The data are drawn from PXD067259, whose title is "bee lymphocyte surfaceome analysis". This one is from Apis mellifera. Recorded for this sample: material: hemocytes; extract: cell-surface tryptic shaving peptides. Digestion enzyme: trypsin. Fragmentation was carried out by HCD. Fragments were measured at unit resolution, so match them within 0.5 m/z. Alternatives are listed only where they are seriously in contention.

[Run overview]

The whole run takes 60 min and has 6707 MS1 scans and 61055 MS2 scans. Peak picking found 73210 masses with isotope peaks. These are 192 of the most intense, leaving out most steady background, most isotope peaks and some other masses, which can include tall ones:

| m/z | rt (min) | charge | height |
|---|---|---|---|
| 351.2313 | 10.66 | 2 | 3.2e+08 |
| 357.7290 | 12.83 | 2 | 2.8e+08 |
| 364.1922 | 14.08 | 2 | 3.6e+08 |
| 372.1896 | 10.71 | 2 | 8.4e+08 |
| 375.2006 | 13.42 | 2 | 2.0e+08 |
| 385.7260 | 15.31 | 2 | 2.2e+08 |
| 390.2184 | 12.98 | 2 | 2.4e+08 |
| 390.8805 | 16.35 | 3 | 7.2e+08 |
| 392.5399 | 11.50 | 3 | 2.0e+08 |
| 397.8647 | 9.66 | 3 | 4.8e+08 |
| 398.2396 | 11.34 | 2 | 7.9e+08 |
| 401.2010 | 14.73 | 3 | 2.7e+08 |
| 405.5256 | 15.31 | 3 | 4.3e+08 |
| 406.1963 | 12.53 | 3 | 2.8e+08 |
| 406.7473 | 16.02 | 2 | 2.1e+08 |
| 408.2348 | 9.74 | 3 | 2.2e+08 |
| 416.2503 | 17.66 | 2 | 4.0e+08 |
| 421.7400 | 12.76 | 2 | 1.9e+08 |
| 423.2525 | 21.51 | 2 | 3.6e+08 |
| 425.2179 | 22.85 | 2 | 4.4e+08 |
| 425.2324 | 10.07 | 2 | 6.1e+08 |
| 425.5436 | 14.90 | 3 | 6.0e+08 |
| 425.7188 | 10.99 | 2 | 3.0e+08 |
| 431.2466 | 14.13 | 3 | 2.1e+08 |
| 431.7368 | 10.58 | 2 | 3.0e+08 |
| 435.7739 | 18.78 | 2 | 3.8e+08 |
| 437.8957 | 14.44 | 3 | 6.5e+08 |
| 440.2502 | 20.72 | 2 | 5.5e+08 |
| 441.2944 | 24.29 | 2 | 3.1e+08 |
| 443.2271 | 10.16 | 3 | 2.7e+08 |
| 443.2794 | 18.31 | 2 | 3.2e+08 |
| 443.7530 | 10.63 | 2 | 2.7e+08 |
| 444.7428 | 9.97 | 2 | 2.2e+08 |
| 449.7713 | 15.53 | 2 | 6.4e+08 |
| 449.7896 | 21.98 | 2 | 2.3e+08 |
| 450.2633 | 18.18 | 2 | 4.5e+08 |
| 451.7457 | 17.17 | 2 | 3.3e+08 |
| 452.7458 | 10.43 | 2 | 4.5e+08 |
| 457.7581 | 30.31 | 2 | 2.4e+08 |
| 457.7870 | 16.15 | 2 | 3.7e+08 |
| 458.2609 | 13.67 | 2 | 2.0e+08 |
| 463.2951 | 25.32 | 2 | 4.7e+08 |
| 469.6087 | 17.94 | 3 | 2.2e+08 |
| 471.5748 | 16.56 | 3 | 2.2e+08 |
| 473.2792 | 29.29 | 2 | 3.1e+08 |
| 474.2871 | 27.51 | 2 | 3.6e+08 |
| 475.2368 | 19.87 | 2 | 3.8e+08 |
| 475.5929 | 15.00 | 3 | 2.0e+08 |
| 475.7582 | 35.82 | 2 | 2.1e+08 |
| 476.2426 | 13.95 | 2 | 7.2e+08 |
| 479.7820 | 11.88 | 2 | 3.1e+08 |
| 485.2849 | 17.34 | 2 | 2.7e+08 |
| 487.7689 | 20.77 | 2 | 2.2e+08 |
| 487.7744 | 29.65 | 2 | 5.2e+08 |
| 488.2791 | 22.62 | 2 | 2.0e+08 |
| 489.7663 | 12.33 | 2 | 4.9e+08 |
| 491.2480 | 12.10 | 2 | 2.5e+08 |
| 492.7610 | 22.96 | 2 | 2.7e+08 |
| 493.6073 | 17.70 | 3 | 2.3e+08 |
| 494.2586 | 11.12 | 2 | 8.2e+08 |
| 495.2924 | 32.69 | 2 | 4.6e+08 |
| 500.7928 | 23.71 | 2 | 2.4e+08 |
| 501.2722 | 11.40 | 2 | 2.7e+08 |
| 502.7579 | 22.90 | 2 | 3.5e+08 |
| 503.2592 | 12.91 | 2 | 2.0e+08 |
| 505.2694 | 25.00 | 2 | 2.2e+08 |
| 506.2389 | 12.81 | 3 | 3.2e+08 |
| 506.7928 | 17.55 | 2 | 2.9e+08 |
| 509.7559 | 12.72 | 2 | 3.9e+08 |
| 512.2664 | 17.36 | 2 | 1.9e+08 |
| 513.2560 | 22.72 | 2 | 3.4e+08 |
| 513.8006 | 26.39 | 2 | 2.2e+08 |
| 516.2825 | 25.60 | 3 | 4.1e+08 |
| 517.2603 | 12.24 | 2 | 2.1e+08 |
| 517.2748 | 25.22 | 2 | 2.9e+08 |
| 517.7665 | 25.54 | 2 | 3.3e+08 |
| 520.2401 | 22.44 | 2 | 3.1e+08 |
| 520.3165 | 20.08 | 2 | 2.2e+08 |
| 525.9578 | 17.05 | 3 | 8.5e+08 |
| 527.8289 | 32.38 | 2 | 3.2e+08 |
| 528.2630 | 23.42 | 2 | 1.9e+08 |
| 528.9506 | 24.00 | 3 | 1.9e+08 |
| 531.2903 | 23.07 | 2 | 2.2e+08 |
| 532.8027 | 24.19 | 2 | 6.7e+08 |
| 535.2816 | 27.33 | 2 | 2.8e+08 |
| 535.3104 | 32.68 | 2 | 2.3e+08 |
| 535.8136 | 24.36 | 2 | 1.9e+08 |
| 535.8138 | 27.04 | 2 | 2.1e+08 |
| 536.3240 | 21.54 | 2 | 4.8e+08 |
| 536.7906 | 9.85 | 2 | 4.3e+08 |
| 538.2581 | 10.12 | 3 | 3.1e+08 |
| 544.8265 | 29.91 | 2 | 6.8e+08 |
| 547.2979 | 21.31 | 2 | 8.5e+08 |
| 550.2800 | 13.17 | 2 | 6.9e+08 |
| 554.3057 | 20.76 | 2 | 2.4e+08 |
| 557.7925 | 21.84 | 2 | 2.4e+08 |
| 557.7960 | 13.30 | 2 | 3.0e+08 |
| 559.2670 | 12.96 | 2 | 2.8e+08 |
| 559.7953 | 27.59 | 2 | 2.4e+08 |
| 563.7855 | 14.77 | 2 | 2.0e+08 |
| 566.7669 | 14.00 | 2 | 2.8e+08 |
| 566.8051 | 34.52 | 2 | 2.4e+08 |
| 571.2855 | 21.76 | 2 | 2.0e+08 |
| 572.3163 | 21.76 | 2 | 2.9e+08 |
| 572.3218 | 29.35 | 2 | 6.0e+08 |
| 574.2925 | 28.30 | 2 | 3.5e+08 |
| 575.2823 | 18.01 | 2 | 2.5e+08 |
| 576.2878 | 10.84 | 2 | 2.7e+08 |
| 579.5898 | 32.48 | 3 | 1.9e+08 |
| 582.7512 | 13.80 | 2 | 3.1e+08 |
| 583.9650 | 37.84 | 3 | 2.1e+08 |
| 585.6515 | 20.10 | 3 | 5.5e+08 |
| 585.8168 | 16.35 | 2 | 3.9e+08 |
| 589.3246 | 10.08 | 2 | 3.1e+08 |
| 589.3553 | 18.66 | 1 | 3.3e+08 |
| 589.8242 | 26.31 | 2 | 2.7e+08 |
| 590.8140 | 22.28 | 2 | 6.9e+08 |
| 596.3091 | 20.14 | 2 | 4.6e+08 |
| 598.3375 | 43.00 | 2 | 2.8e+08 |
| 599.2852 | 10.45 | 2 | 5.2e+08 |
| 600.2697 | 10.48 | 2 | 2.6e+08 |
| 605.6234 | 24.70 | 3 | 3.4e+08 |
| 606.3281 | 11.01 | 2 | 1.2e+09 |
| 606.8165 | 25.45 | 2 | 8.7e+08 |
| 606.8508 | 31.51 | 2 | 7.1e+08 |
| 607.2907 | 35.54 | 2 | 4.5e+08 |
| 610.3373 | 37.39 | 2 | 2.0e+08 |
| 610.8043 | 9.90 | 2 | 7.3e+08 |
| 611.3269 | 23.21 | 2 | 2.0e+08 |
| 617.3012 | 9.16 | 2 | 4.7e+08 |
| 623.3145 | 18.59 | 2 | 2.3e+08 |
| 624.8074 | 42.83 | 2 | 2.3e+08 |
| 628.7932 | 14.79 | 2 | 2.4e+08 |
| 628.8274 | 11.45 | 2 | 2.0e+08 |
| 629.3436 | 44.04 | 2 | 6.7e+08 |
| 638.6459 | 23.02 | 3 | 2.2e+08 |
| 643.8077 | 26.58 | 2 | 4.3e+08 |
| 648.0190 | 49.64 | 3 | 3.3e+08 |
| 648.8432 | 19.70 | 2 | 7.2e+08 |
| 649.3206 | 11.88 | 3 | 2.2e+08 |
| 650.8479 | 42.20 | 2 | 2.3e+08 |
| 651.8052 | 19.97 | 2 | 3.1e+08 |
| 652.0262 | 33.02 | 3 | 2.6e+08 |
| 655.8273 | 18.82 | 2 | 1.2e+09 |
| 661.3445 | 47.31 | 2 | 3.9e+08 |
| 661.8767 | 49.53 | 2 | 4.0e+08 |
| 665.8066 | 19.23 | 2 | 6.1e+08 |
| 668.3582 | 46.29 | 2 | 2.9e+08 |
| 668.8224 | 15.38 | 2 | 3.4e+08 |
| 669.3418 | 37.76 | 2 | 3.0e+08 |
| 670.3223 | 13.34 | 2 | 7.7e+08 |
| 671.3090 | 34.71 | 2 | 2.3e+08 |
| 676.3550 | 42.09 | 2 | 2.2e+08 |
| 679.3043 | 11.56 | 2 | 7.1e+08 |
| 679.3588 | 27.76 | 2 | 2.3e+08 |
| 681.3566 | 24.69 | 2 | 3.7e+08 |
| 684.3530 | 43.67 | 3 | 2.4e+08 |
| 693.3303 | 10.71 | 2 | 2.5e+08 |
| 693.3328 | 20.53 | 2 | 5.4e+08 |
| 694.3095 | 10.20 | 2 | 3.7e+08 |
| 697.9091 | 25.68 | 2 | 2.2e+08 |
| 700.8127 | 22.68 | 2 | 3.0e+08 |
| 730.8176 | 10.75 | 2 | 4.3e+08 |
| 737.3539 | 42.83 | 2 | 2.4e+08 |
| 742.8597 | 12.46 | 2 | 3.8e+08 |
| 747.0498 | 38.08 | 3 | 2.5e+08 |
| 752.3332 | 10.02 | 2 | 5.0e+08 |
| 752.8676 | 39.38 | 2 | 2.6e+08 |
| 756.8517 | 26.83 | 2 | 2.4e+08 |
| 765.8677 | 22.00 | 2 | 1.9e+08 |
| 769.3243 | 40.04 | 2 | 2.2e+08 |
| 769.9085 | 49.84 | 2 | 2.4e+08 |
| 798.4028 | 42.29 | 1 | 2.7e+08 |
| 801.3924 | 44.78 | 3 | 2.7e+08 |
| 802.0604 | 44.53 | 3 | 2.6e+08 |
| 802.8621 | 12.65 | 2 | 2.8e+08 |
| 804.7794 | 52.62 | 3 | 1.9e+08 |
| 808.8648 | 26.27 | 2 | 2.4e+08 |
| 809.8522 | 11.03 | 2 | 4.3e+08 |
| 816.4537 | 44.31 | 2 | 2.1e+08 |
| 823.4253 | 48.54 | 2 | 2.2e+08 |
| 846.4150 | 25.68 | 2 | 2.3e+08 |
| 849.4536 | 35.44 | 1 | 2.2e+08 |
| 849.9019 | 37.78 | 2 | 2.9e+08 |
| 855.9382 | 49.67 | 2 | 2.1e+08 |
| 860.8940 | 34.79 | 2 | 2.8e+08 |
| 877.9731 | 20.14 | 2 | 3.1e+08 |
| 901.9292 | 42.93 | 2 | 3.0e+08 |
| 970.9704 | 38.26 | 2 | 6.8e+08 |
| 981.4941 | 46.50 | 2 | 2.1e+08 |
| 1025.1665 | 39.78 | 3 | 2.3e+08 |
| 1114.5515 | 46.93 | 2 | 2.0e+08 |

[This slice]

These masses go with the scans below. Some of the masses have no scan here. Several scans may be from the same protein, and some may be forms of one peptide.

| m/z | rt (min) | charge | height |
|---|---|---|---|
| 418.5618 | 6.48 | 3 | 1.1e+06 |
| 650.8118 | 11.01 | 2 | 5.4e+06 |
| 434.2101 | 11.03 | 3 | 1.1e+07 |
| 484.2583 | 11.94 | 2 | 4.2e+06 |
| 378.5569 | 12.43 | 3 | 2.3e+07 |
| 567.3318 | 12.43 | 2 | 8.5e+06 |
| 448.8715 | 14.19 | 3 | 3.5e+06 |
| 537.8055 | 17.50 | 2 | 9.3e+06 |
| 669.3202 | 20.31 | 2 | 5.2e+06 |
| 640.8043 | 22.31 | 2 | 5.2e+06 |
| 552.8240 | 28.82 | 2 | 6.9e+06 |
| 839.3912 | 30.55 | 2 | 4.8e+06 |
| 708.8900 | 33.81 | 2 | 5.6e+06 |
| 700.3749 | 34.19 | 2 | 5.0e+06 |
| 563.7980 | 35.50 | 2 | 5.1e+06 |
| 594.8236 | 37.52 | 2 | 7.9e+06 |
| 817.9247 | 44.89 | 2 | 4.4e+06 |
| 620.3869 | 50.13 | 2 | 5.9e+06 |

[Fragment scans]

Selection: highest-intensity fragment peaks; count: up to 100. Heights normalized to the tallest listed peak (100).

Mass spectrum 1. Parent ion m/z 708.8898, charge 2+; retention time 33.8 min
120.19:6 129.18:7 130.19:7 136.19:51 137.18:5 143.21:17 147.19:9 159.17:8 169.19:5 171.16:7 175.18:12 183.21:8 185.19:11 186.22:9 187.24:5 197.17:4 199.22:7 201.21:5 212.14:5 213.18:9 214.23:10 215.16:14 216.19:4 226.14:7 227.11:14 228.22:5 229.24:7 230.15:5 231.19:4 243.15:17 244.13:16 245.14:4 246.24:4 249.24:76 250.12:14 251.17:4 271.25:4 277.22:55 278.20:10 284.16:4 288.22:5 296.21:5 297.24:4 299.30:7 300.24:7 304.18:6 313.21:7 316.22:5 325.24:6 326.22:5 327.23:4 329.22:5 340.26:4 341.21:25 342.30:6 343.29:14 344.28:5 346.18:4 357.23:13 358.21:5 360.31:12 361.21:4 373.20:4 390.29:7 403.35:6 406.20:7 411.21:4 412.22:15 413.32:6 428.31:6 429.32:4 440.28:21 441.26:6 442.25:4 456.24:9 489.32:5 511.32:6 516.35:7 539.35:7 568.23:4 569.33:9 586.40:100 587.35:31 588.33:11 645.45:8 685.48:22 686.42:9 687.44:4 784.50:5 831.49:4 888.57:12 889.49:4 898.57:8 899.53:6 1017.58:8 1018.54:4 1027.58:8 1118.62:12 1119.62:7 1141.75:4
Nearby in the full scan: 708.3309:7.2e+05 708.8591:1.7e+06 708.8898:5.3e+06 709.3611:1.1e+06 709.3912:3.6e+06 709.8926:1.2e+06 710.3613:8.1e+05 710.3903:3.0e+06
First choice: IYLENVVPENVK
Estimated confidence: very high
Peak assignments: 129.18 = y1-H2O; 130.19 = y1-NH3; 136.19 = Imm-Y; 147.19 = y1; 229.24 = y2-NH3; 246.24 = y2; 249.24 = a2; 277.22 = b2; 343.29 = y3-NH3 or y6++; 360.31 = y3; 361.21 = y3 13C; 390.29 = b3; 489.32 = y4; 569.33 = y5-NH3; 586.40 = y5; 587.35 = y5 13C; 685.48 = y6; 686.42 = y6 13C; 784.50 = y7; 831.49 = b7; 898.57 = y8; 1027.58 = y9

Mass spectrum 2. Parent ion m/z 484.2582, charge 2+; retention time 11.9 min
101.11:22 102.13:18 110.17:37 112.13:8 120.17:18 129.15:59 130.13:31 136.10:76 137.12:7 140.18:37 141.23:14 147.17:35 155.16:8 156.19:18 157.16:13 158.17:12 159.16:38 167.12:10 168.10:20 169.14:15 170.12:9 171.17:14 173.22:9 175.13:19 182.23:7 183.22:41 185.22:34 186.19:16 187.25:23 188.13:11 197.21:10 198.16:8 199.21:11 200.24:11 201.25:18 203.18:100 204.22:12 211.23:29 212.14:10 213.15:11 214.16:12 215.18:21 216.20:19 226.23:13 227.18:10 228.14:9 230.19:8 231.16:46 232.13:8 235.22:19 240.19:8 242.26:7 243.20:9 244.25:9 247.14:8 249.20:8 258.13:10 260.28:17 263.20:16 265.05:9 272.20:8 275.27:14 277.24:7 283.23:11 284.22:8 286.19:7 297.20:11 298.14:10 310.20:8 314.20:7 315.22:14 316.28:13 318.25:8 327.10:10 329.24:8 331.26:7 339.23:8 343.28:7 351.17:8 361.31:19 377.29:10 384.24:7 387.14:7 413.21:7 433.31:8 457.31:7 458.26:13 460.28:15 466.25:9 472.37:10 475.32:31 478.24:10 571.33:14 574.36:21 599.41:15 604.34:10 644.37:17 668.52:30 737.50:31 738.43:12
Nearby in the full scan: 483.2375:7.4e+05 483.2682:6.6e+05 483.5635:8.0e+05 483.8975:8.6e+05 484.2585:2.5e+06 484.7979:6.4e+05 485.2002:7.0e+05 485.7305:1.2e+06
First choice: TEYVNTLK
Estimated confidence: very high
Peak assignments: 129.15 = y1-H2O; 136.10 = Imm-Y; 147.17 = y1; 203.18 = a2; 213.15 = b2-H2O; 231.16 = b2; 242.26 = y2-H2O; 243.20 = y2-NH3; 260.28 = y2; 343.28 = y3-H2O; 361.31 = y3; 457.31 = y4-H2O; 574.36 = y5; 737.50 = y6; 738.43 = y6 13C

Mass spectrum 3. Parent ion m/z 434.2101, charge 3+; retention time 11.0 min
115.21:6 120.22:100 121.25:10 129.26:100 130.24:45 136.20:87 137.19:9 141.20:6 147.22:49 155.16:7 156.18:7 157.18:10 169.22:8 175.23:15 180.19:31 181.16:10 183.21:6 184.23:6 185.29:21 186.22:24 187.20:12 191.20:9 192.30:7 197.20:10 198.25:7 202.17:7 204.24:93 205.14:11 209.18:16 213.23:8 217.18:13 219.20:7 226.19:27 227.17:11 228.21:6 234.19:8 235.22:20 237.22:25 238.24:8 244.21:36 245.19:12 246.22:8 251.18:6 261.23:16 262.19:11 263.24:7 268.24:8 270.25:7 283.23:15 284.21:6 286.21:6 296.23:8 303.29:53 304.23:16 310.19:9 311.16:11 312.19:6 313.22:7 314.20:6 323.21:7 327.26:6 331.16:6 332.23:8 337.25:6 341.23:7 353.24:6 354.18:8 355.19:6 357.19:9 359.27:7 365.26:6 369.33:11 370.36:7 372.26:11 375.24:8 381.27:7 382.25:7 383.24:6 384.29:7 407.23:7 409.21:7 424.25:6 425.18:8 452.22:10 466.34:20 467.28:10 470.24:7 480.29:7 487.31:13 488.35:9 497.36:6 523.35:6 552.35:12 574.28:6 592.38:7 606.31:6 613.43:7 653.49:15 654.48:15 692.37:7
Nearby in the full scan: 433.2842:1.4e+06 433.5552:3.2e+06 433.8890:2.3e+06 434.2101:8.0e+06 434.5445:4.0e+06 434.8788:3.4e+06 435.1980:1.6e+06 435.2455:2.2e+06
First choice: DKQDSNFYVGK
Estimated confidence: very high
Peak assignments: 120.22 = Imm-F; 129.26 = y1-H2O; 136.20 = Imm-Y; 147.22 = y1; 186.22 = y2-H2O; 204.24 = y2; 226.19 = b2-H2O; 244.21 = b2; 303.29 = y3; 372.26 = b3; 466.34 = y4; 470.24 = b4-NH3; 487.31 = b4; 574.28 = b5; 613.43 = y5

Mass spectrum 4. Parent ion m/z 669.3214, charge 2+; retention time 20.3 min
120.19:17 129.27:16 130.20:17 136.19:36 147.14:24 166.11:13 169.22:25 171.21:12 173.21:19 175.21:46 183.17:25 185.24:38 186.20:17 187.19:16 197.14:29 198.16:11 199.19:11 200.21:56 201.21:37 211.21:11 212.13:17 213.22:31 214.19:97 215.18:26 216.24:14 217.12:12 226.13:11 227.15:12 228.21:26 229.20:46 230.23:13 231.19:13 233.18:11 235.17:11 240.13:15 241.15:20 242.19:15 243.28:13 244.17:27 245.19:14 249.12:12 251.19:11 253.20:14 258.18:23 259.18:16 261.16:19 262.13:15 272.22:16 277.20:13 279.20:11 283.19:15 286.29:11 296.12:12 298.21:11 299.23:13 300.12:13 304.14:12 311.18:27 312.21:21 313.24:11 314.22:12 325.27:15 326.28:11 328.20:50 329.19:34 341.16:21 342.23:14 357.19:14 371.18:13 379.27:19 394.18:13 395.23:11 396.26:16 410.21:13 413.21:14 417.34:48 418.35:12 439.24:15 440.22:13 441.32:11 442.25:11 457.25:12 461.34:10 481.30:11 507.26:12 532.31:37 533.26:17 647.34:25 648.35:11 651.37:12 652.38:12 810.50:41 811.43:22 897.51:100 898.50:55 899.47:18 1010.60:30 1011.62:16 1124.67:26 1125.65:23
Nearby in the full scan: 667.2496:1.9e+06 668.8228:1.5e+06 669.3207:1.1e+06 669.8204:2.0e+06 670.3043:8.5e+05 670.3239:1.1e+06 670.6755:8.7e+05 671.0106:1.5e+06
First choice: VNNLSYDDLER
Estimated confidence: very high
Peak assignments: 136.19 = Imm-Y; 175.21 = y1; 197.14 = b2-NH3; 214.19 = b2; 304.14 = y2; 311.18 = b3-NH3; 328.20 = b3; 417.34 = y3; 418.35 = y3 13C; 441.32 = b4; 532.31 = y4; 533.26 = y4 13C; 647.34 = y5; 648.35 = y5 13C; 810.50 = y6; 811.43 = y6 13C; 897.51 = y7; 898.50 = y7 13C; 1010.60 = y8; 1011.62 = y8 13C; 1124.67 = y9; 1125.65 = y9 13C

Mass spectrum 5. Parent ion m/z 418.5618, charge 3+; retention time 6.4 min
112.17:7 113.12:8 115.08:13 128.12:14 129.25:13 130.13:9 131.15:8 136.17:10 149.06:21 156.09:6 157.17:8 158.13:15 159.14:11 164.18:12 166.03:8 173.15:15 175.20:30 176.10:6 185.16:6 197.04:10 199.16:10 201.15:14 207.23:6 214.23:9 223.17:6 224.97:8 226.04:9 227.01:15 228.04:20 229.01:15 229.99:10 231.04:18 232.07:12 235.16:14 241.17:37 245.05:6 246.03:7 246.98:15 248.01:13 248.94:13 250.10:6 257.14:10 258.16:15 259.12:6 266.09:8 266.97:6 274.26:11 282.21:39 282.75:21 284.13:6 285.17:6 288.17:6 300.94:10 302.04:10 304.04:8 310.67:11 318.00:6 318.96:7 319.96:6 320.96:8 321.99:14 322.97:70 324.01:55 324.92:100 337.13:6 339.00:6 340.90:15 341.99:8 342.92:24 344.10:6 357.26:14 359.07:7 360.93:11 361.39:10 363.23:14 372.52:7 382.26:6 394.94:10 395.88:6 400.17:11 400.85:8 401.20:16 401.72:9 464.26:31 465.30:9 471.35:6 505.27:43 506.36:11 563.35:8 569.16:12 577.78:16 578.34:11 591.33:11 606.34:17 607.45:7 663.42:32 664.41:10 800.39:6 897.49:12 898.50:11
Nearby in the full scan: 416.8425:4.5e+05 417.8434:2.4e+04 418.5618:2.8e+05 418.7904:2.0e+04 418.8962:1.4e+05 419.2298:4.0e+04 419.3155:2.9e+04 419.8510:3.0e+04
First choice: VTRPHGTSGSVR
Estimated confidence: very high
Peak assignments: 157.17 = y1-H2O; 158.13 = y1-NH3; 173.15 = a2; 175.20 = y1; 201.15 = b2; 257.14 = y2-NH3; 274.26 = y2; 324.92 = b6++; 357.26 = b3; 400.85 = y8++; 505.27 = y5; 506.36 = y5 13C; 563.35 = a5; 577.78 = y11++; 591.33 = b5; 606.34 = y6; 607.45 = y6 13C; 663.42 = y7; 664.41 = y7 13C; 800.39 = y8; 897.49 = y9

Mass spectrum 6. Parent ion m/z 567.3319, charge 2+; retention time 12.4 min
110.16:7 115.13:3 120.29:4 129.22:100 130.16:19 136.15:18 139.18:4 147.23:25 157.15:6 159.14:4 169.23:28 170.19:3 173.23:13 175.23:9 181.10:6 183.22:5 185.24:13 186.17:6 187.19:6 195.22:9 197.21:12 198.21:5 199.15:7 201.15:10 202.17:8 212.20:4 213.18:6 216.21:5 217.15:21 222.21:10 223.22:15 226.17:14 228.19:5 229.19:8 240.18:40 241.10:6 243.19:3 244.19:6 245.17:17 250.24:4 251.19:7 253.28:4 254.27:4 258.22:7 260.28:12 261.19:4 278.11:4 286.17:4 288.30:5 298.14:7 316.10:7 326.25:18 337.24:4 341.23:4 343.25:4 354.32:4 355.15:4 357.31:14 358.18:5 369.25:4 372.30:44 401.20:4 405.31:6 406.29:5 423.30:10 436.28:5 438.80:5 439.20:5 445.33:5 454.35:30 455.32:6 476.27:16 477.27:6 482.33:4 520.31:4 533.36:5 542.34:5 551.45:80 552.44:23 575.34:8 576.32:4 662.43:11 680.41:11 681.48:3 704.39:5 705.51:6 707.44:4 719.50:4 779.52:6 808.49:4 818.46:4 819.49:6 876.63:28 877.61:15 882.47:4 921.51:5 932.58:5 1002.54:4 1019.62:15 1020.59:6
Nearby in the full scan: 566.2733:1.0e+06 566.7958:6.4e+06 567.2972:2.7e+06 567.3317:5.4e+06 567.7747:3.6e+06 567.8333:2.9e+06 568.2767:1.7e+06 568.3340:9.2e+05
First choice: EKPVEPPPLK
Estimated confidence: very high
Peak assignments: 129.22 = y1-H2O; 147.23 = y1; 240.18 = b2-H2O; 258.22 = b2; 260.28 = y2; 337.24 = b3-H2O; 357.31 = y3; 454.35 = y4 or b4; 551.45 = y5; 552.44 = y5 13C; 662.43 = b6-H2O or y6-H2O; 680.41 = b6 or y6; 779.52 = y7; 876.63 = y8; 877.61 = y8 13C

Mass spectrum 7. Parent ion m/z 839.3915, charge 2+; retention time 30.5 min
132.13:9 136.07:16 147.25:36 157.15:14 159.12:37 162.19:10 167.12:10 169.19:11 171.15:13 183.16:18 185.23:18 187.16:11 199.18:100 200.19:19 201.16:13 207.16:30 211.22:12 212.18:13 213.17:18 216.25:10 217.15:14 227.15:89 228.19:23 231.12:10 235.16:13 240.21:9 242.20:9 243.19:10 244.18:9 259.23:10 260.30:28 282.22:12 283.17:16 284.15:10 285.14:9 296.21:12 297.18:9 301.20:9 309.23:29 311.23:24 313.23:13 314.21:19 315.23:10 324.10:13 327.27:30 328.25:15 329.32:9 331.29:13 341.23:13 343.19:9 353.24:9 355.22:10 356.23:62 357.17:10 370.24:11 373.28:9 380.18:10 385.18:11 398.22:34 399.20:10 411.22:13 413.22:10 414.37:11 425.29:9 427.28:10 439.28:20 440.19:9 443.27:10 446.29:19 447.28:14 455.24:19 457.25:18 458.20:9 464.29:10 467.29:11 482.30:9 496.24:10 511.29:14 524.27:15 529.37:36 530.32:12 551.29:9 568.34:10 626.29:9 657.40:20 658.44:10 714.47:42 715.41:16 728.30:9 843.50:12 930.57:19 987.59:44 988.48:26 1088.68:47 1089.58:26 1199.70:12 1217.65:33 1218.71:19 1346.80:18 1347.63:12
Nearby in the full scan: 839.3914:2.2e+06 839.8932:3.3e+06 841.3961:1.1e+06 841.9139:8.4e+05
First choice: FSPEETGSEGPNWLK
Estimated confidence: very high
Peak assignments: 147.25 = y1; 159.12 = Imm-W; 207.16 = a2; 217.15 = b2-H2O; 235.16 = b2; 260.30 = y2; 314.21 = b3-H2O; 443.27 = b4-H2O; 446.29 = y3; 657.40 = y5; 658.44 = y5 13C; 714.47 = y6; 715.41 = y6 13C; 843.50 = y7; 930.57 = y8; 987.59 = y9; 988.48 = y9 13C; 1088.68 = y10; 1089.58 = y10 13C; 1199.70 = y11-H2O; 1217.65 = y11; 1218.71 = y11 13C; 1346.80 = y12; 1347.63 = y12 13C

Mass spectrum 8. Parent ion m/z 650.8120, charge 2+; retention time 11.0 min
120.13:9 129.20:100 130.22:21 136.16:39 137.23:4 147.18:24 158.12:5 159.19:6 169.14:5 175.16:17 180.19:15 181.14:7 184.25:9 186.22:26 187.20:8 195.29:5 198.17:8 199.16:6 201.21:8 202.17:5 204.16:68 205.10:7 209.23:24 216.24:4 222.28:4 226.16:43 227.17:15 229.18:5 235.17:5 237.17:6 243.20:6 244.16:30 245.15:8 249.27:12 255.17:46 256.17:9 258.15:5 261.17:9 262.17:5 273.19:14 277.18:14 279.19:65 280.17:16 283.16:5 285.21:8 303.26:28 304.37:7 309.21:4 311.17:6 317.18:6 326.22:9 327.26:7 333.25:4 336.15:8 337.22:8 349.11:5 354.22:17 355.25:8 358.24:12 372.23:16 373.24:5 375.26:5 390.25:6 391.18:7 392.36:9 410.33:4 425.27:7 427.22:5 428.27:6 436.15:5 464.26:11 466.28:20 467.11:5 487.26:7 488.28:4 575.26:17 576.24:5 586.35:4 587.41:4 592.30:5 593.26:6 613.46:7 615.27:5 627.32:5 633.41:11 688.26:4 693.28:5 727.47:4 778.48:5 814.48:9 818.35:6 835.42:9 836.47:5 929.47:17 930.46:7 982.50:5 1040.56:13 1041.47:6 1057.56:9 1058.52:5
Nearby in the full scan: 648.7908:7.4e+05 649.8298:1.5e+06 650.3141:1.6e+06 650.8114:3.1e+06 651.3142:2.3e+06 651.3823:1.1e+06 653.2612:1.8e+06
Same neutral mass as scan 3, at another charge and at about the same time. Shared peaks include that scan's b2, b3, b4, y1, y2, y3, y4 and y5.
First choice: DKQDSNFYVGK
Estimated confidence: very high
Peak assignments: 120.13 = Imm-F; 129.20 = y1-H2O; 136.16 = Imm-Y; 147.18 = y1; 186.22 = y2-H2O; 204.16 = y2; 216.24 = a2; 226.16 = b2-H2O; 244.16 = b2; 285.21 = y3-H2O; 303.26 = y3; 354.22 = b3-H2O; 372.23 = b3; 373.24 = b3 13C; 466.28 = y4; 467.11 = y4 13C; 487.26 = b4; 613.46 = y5; 688.26 = b6; 727.47 = y6; 814.48 = y7; 818.35 = b7-NH3; 835.42 = b7; 836.47 = b7 13C; 929.47 = y8; 930.46 = y8 13C; 1057.56 = y9; 1058.52 = y9 13C

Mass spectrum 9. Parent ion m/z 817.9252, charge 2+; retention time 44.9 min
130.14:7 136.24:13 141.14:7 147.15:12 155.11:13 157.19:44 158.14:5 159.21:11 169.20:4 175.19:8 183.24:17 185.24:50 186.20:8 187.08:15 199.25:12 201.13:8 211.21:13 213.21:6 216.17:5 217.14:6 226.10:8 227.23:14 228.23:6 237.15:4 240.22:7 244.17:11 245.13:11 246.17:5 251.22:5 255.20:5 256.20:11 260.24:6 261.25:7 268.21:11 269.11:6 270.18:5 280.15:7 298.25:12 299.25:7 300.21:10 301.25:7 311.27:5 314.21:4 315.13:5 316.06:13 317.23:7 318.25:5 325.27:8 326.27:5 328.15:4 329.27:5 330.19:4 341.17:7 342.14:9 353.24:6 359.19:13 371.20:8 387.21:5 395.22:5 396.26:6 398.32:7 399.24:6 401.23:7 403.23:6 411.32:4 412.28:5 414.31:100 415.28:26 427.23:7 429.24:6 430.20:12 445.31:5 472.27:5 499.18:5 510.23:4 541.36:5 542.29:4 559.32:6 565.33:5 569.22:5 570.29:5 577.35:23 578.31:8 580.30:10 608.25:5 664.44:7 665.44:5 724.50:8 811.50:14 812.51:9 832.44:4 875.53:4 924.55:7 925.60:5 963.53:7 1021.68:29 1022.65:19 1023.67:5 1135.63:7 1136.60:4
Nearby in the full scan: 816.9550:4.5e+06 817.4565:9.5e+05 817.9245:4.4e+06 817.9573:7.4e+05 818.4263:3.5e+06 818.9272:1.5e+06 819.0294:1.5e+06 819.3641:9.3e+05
First choice: ALADENPLSFYPGIK
Estimated confidence: very high
Peak assignments: 130.14 = y1-NH3; 136.24 = Imm-Y; 147.15 = y1; 157.19 = a2; 185.24 = b2; 256.20 = b3; 260.24 = y2; 300.21 = y3-NH3; 317.23 = y3; 353.24 = b4-H2O; 371.20 = b4; 396.26 = y4-H2O; 414.31 = y4; 415.28 = y4 13C; 472.27 = a5; 577.35 = y5; 578.31 = y5 13C; 724.50 = y6; 811.50 = y7; 812.51 = y7 13C; 924.55 = y8; 1021.68 = y9; 1022.65 = y9 13C; 1135.63 = y10; 1136.60 = y10 13C

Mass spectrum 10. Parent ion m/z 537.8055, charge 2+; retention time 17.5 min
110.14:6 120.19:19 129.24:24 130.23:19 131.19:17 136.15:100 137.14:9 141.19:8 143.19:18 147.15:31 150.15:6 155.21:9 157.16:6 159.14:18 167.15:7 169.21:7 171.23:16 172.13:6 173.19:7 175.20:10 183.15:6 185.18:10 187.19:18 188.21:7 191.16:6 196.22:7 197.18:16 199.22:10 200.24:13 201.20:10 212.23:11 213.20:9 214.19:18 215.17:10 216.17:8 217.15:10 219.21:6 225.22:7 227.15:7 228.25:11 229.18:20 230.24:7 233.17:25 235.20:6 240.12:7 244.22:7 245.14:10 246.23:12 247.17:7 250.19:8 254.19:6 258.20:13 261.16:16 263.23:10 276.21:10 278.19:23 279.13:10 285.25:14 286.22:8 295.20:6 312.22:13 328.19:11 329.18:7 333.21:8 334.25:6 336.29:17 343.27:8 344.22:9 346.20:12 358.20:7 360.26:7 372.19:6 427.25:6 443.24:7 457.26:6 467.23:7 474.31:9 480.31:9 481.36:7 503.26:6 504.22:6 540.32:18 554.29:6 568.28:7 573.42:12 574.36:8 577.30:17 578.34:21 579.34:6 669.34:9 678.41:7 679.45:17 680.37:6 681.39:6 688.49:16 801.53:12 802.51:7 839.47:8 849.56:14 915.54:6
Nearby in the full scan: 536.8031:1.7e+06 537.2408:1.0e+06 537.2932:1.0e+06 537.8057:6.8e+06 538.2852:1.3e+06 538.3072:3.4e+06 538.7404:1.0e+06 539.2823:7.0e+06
First choice: EVVVIESATK
Estimated confidence: low
Peak assignments: 147.15 = y1; 229.18 = b2; 328.19 = b3; 427.25 = b4; 540.32 = b5; 669.34 = b6

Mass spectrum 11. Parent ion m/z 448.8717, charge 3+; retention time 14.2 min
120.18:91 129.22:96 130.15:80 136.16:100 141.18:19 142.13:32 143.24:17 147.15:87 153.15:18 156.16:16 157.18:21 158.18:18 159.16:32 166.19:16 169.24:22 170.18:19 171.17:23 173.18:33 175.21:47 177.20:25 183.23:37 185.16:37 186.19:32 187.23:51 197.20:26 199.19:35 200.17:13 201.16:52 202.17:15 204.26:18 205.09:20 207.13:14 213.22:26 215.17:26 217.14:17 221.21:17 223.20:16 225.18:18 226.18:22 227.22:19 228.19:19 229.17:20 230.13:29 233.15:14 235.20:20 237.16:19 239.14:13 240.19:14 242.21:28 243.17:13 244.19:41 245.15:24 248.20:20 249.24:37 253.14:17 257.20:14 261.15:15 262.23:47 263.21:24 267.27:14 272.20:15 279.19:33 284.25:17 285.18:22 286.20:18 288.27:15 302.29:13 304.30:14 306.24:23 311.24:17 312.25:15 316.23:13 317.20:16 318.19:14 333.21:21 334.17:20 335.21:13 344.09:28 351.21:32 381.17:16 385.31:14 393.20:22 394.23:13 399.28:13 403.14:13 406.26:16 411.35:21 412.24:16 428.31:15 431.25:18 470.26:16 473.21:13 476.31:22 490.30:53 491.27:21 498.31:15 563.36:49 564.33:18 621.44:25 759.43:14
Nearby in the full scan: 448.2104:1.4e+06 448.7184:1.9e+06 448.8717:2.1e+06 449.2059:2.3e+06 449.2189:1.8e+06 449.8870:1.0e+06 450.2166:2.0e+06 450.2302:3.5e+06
First choice: NVHFNENPMDK
Estimated confidence: high
Peak assignments: 120.18 = Imm-F; 129.22 = y1-H2O; 147.15 = y1; 262.23 = y2; 351.21 = b3; 393.20 = y3; 428.31 = b7++; 490.30 = y4; 491.27 = y4 13C; 498.31 = b4

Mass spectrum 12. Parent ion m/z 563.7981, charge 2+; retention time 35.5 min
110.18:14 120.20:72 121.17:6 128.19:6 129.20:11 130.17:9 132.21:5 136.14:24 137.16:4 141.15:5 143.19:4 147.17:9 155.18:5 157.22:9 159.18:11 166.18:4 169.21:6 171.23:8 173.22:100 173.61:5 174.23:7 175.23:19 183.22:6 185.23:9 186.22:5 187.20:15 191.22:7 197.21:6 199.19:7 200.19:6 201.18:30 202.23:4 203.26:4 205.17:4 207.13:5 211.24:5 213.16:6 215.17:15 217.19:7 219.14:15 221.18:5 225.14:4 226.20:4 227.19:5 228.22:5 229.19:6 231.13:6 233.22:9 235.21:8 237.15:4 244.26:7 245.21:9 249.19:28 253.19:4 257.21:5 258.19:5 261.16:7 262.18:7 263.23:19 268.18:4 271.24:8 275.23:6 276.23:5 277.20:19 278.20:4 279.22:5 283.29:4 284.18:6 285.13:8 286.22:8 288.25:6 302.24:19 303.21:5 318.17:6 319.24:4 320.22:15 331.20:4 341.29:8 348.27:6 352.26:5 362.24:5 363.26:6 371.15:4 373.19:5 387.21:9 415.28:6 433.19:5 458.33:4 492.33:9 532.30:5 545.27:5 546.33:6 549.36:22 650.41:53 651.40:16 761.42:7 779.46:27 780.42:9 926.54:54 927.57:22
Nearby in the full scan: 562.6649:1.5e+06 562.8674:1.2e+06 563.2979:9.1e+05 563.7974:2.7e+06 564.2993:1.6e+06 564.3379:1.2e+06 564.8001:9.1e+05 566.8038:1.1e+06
First choice: SIFETGGFIR
Estimated confidence: very high
Peak assignments: 120.20 = Imm-F; 157.22 = y1-H2O; 173.22 = a2; 175.23 = y1; 183.22 = b2-H2O; 201.18 = b2; 271.24 = y2-NH3; 288.25 = y2; 320.22 = a3; 348.27 = b3; 492.33 = y4; 532.30 = y5-NH3; 549.36 = y5; 650.41 = y6; 651.40 = y6 13C; 761.42 = y7-H2O; 779.46 = y7; 780.42 = y7 13C; 926.54 = y8; 927.57 = y8 13C

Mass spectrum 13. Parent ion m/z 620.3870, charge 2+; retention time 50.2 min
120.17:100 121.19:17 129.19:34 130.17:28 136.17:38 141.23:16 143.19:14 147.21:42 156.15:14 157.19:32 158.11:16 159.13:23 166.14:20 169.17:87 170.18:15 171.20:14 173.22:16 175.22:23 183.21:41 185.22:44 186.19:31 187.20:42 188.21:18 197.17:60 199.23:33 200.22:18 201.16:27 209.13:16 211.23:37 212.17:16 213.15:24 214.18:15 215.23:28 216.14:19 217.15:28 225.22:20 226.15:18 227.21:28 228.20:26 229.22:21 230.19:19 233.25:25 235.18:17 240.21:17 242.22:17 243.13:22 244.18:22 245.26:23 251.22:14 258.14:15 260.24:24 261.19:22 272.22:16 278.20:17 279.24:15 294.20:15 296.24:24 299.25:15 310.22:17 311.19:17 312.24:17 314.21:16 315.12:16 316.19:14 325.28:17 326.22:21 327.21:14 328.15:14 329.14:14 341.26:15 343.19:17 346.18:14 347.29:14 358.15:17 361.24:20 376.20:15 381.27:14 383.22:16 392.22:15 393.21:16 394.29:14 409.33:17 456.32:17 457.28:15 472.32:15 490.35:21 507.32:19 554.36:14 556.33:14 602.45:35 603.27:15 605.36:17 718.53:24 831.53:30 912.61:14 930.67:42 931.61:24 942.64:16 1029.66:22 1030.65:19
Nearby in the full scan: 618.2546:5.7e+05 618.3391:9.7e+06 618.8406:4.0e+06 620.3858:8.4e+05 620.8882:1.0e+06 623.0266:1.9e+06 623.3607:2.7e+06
First choice: LAINDILNIIK
Estimated confidence: high
Peak assignments: 129.19 = y1-H2O; 147.21 = y1; 157.19 = a2; 185.22 = b2; 242.22 = y2-H2O; 260.24 = y2; 942.64 = y8

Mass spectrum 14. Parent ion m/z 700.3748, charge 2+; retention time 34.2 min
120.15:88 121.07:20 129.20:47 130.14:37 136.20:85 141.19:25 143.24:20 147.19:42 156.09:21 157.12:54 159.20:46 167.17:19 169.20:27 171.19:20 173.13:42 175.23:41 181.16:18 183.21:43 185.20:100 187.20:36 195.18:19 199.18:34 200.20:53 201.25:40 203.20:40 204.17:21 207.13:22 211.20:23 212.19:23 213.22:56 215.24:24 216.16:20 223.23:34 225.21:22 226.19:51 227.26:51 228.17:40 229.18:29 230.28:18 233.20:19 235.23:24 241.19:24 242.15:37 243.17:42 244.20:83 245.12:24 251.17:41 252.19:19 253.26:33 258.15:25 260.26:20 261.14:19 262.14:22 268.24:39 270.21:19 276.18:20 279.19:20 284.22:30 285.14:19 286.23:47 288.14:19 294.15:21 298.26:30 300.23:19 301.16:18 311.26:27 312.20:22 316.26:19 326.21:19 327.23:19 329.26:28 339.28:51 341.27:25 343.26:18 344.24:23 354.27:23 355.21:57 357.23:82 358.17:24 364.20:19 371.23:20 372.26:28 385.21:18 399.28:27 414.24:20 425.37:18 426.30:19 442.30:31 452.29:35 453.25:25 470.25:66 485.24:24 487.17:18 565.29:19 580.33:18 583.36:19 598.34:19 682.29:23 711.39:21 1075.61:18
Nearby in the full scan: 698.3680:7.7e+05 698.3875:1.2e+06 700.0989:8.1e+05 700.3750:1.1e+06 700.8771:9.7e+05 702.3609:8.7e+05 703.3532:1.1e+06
First choice: LATALLQDQENIA
Estimated confidence: high
Peak assignments: 157.12 = a2; 167.17 = b2-H2O; 185.20 = b2; 203.20 = y2; 258.15 = a3; 268.24 = b3-H2O; 286.23 = b3; 300.23 = y3-NH3; 329.26 = a4; 339.28 = b4-H2O; 357.23 = b4; 358.17 = b4 13C; 442.30 = a5; 452.29 = b5-H2O; 470.25 = b5; 583.36 = b6; 711.39 = b7

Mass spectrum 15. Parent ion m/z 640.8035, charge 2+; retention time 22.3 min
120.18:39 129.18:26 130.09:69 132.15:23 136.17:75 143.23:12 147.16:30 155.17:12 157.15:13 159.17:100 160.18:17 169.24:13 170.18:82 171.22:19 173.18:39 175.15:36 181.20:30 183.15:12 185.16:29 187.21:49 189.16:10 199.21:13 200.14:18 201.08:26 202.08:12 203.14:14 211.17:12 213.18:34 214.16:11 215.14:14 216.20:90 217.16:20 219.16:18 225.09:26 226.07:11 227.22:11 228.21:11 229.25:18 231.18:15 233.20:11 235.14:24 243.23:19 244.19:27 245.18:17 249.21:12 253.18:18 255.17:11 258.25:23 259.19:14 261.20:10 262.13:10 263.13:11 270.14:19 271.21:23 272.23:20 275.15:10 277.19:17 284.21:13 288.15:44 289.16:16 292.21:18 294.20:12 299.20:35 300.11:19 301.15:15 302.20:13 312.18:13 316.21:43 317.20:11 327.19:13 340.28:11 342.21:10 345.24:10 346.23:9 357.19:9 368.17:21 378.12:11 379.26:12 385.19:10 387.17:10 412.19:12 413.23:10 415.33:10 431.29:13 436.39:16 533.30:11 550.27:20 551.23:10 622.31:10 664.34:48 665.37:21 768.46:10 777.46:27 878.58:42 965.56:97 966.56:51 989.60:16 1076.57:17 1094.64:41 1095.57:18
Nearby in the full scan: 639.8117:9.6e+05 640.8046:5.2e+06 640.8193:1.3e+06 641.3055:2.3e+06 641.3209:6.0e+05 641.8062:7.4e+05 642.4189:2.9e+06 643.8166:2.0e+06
First choice: WESTLNNFNR
Estimated confidence: very high
Peak assignments: 120.18 = Imm-F; 157.15 = y1-H2O; 175.15 = y1; 271.21 = y2-H2O; 288.15 = a2; 316.21 = b2; 385.19 = b3-H2O; 436.39 = y3; 533.30 = y4-NH3; 550.27 = y4; 664.34 = y5; 665.37 = y5 13C; 777.46 = y6; 878.58 = y7; 965.56 = y8; 966.56 = y8 13C; 1076.57 = y9-H2O; 1094.64 = y9; 1095.57 = y9 13C

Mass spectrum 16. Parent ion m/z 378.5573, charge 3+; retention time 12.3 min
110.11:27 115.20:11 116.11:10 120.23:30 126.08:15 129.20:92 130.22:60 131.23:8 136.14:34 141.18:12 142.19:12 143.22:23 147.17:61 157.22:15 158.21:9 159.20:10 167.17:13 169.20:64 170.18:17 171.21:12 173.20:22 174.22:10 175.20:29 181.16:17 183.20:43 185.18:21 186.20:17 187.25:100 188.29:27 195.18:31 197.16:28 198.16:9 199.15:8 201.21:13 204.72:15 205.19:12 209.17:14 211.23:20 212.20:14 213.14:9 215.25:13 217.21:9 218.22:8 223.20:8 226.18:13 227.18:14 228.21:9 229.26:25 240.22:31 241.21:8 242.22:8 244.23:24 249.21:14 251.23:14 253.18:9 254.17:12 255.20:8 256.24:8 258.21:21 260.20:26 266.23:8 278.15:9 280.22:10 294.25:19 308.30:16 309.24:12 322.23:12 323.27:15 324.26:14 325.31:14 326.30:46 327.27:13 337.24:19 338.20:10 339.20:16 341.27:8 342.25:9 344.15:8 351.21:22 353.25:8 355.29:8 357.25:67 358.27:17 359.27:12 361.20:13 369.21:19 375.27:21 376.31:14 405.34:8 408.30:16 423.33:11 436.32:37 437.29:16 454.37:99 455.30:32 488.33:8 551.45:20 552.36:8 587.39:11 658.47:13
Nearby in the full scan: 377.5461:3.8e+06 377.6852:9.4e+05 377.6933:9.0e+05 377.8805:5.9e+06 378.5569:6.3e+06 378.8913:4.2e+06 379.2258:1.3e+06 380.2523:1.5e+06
Same neutral mass as scan 6, at another charge and at about the same time. Shared peaks include that scan's b2, y1, y2, y3 and y5.
First choice: EKPVEPPPLK
Estimated confidence: very high
Peak assignments: 129.20 = y1-H2O; 147.17 = y1; 240.22 = b2-H2O; 258.21 = b2; 260.20 = y2; 355.29 = b3; 357.25 = y3; 358.27 = y3 13C; 436.32 = y4-H2O or b4-H2O; 454.37 = y4; 455.30 = y4 13C; 551.45 = y5; 552.36 = y5 13C

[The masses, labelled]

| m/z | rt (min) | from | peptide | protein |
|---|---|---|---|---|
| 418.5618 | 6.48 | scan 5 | VTRPHGTSGSVR | Large ribosomal subunit protein eL33 (A0A7M7GNK6) |
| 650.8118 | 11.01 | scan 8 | DKQDSNFYVGK | Large ribosomal subunit protein eL33 (A0A7M7GNK6) |
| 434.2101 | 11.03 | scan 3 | DKQDSNFYVGK | Large ribosomal subunit protein eL33 (A0A7M7GNK6) |
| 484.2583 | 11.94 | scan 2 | TEYVNTLK | Small ribosomal subunit protein bS6m (A0A7M7RC65) |
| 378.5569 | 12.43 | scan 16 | EKPVEPPPLK | Large ribosomal subunit protein eL33 (A0A7M7GNK6) |
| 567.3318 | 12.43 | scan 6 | EKPVEPPPLK | Large ribosomal subunit protein eL33 (A0A7M7GNK6) |
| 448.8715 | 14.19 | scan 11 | NVHFNENPMDK | Ero1-like protein (A0A7M7R7V2) |
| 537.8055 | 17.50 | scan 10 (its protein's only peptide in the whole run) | EVVVIESATK (uncertain) | Uncharacterized protein LOC410237 isoform X1 (A0A7M7MQ06), if the peptide is right (rests on one peptide) |
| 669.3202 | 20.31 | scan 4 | VNNLSYDDLER | Ubiquitin-like protein 4A (A0A7M7R9W6) |
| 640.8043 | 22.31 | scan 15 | WESTLNNFNR | Ero1-like protein (A0A7M7R7V2) |
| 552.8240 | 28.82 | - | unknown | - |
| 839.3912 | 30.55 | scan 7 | FSPEETGSEGPNWLK | Ero1-like protein (A0A7M7R7V2) |
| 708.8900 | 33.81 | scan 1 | IYLENVVPENVK | Small ribosomal subunit protein bS6m (A0A7M7RC65) |
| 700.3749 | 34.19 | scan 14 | LATALLQDQENIA | Ubiquitin-like protein 4A (A0A7M7R9W6) |
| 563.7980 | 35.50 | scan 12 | SIFETGGFIR | Small ribosomal subunit protein bS6m (A0A7M7RC65) |
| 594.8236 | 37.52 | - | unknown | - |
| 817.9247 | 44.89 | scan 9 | ALADENPLSFYPGIK | Ubiquitin-like protein 4A (A0A7M7R9W6) |
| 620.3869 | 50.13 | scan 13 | LAINDILNIIK | Ero1-like protein (A0A7M7R7V2) |

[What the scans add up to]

- Scans 1, 2 and 12: 3 peptides of Small ribosomal subunit protein bS6m (551584, A0A7M7RC65). These scans cover residues 16-23, 28-37 and 93-104 of its 150 residues.
- Scans 3, 5, 6, 8 and 16: 3 peptides of Large ribosomal subunit protein eL33 (409599, A0A7M7GNK6). These scans cover residues 20-29, 69-79 and 110-121 of its 146 residues.
- Scans 4, 9 and 14: 3 peptides of Ubiquitin-like protein 4A (551718, A0A7M7R9W6). These scans cover residues 49-63 and 127-150 of its 150 residues.
- Scans 7, 11, 13 and 15: 4 peptides of Ero1-like protein (551535, A0A7M7R7V2). These scans cover residues 124-134, 295-309, 347-357 and 427-436 of its 471 residues.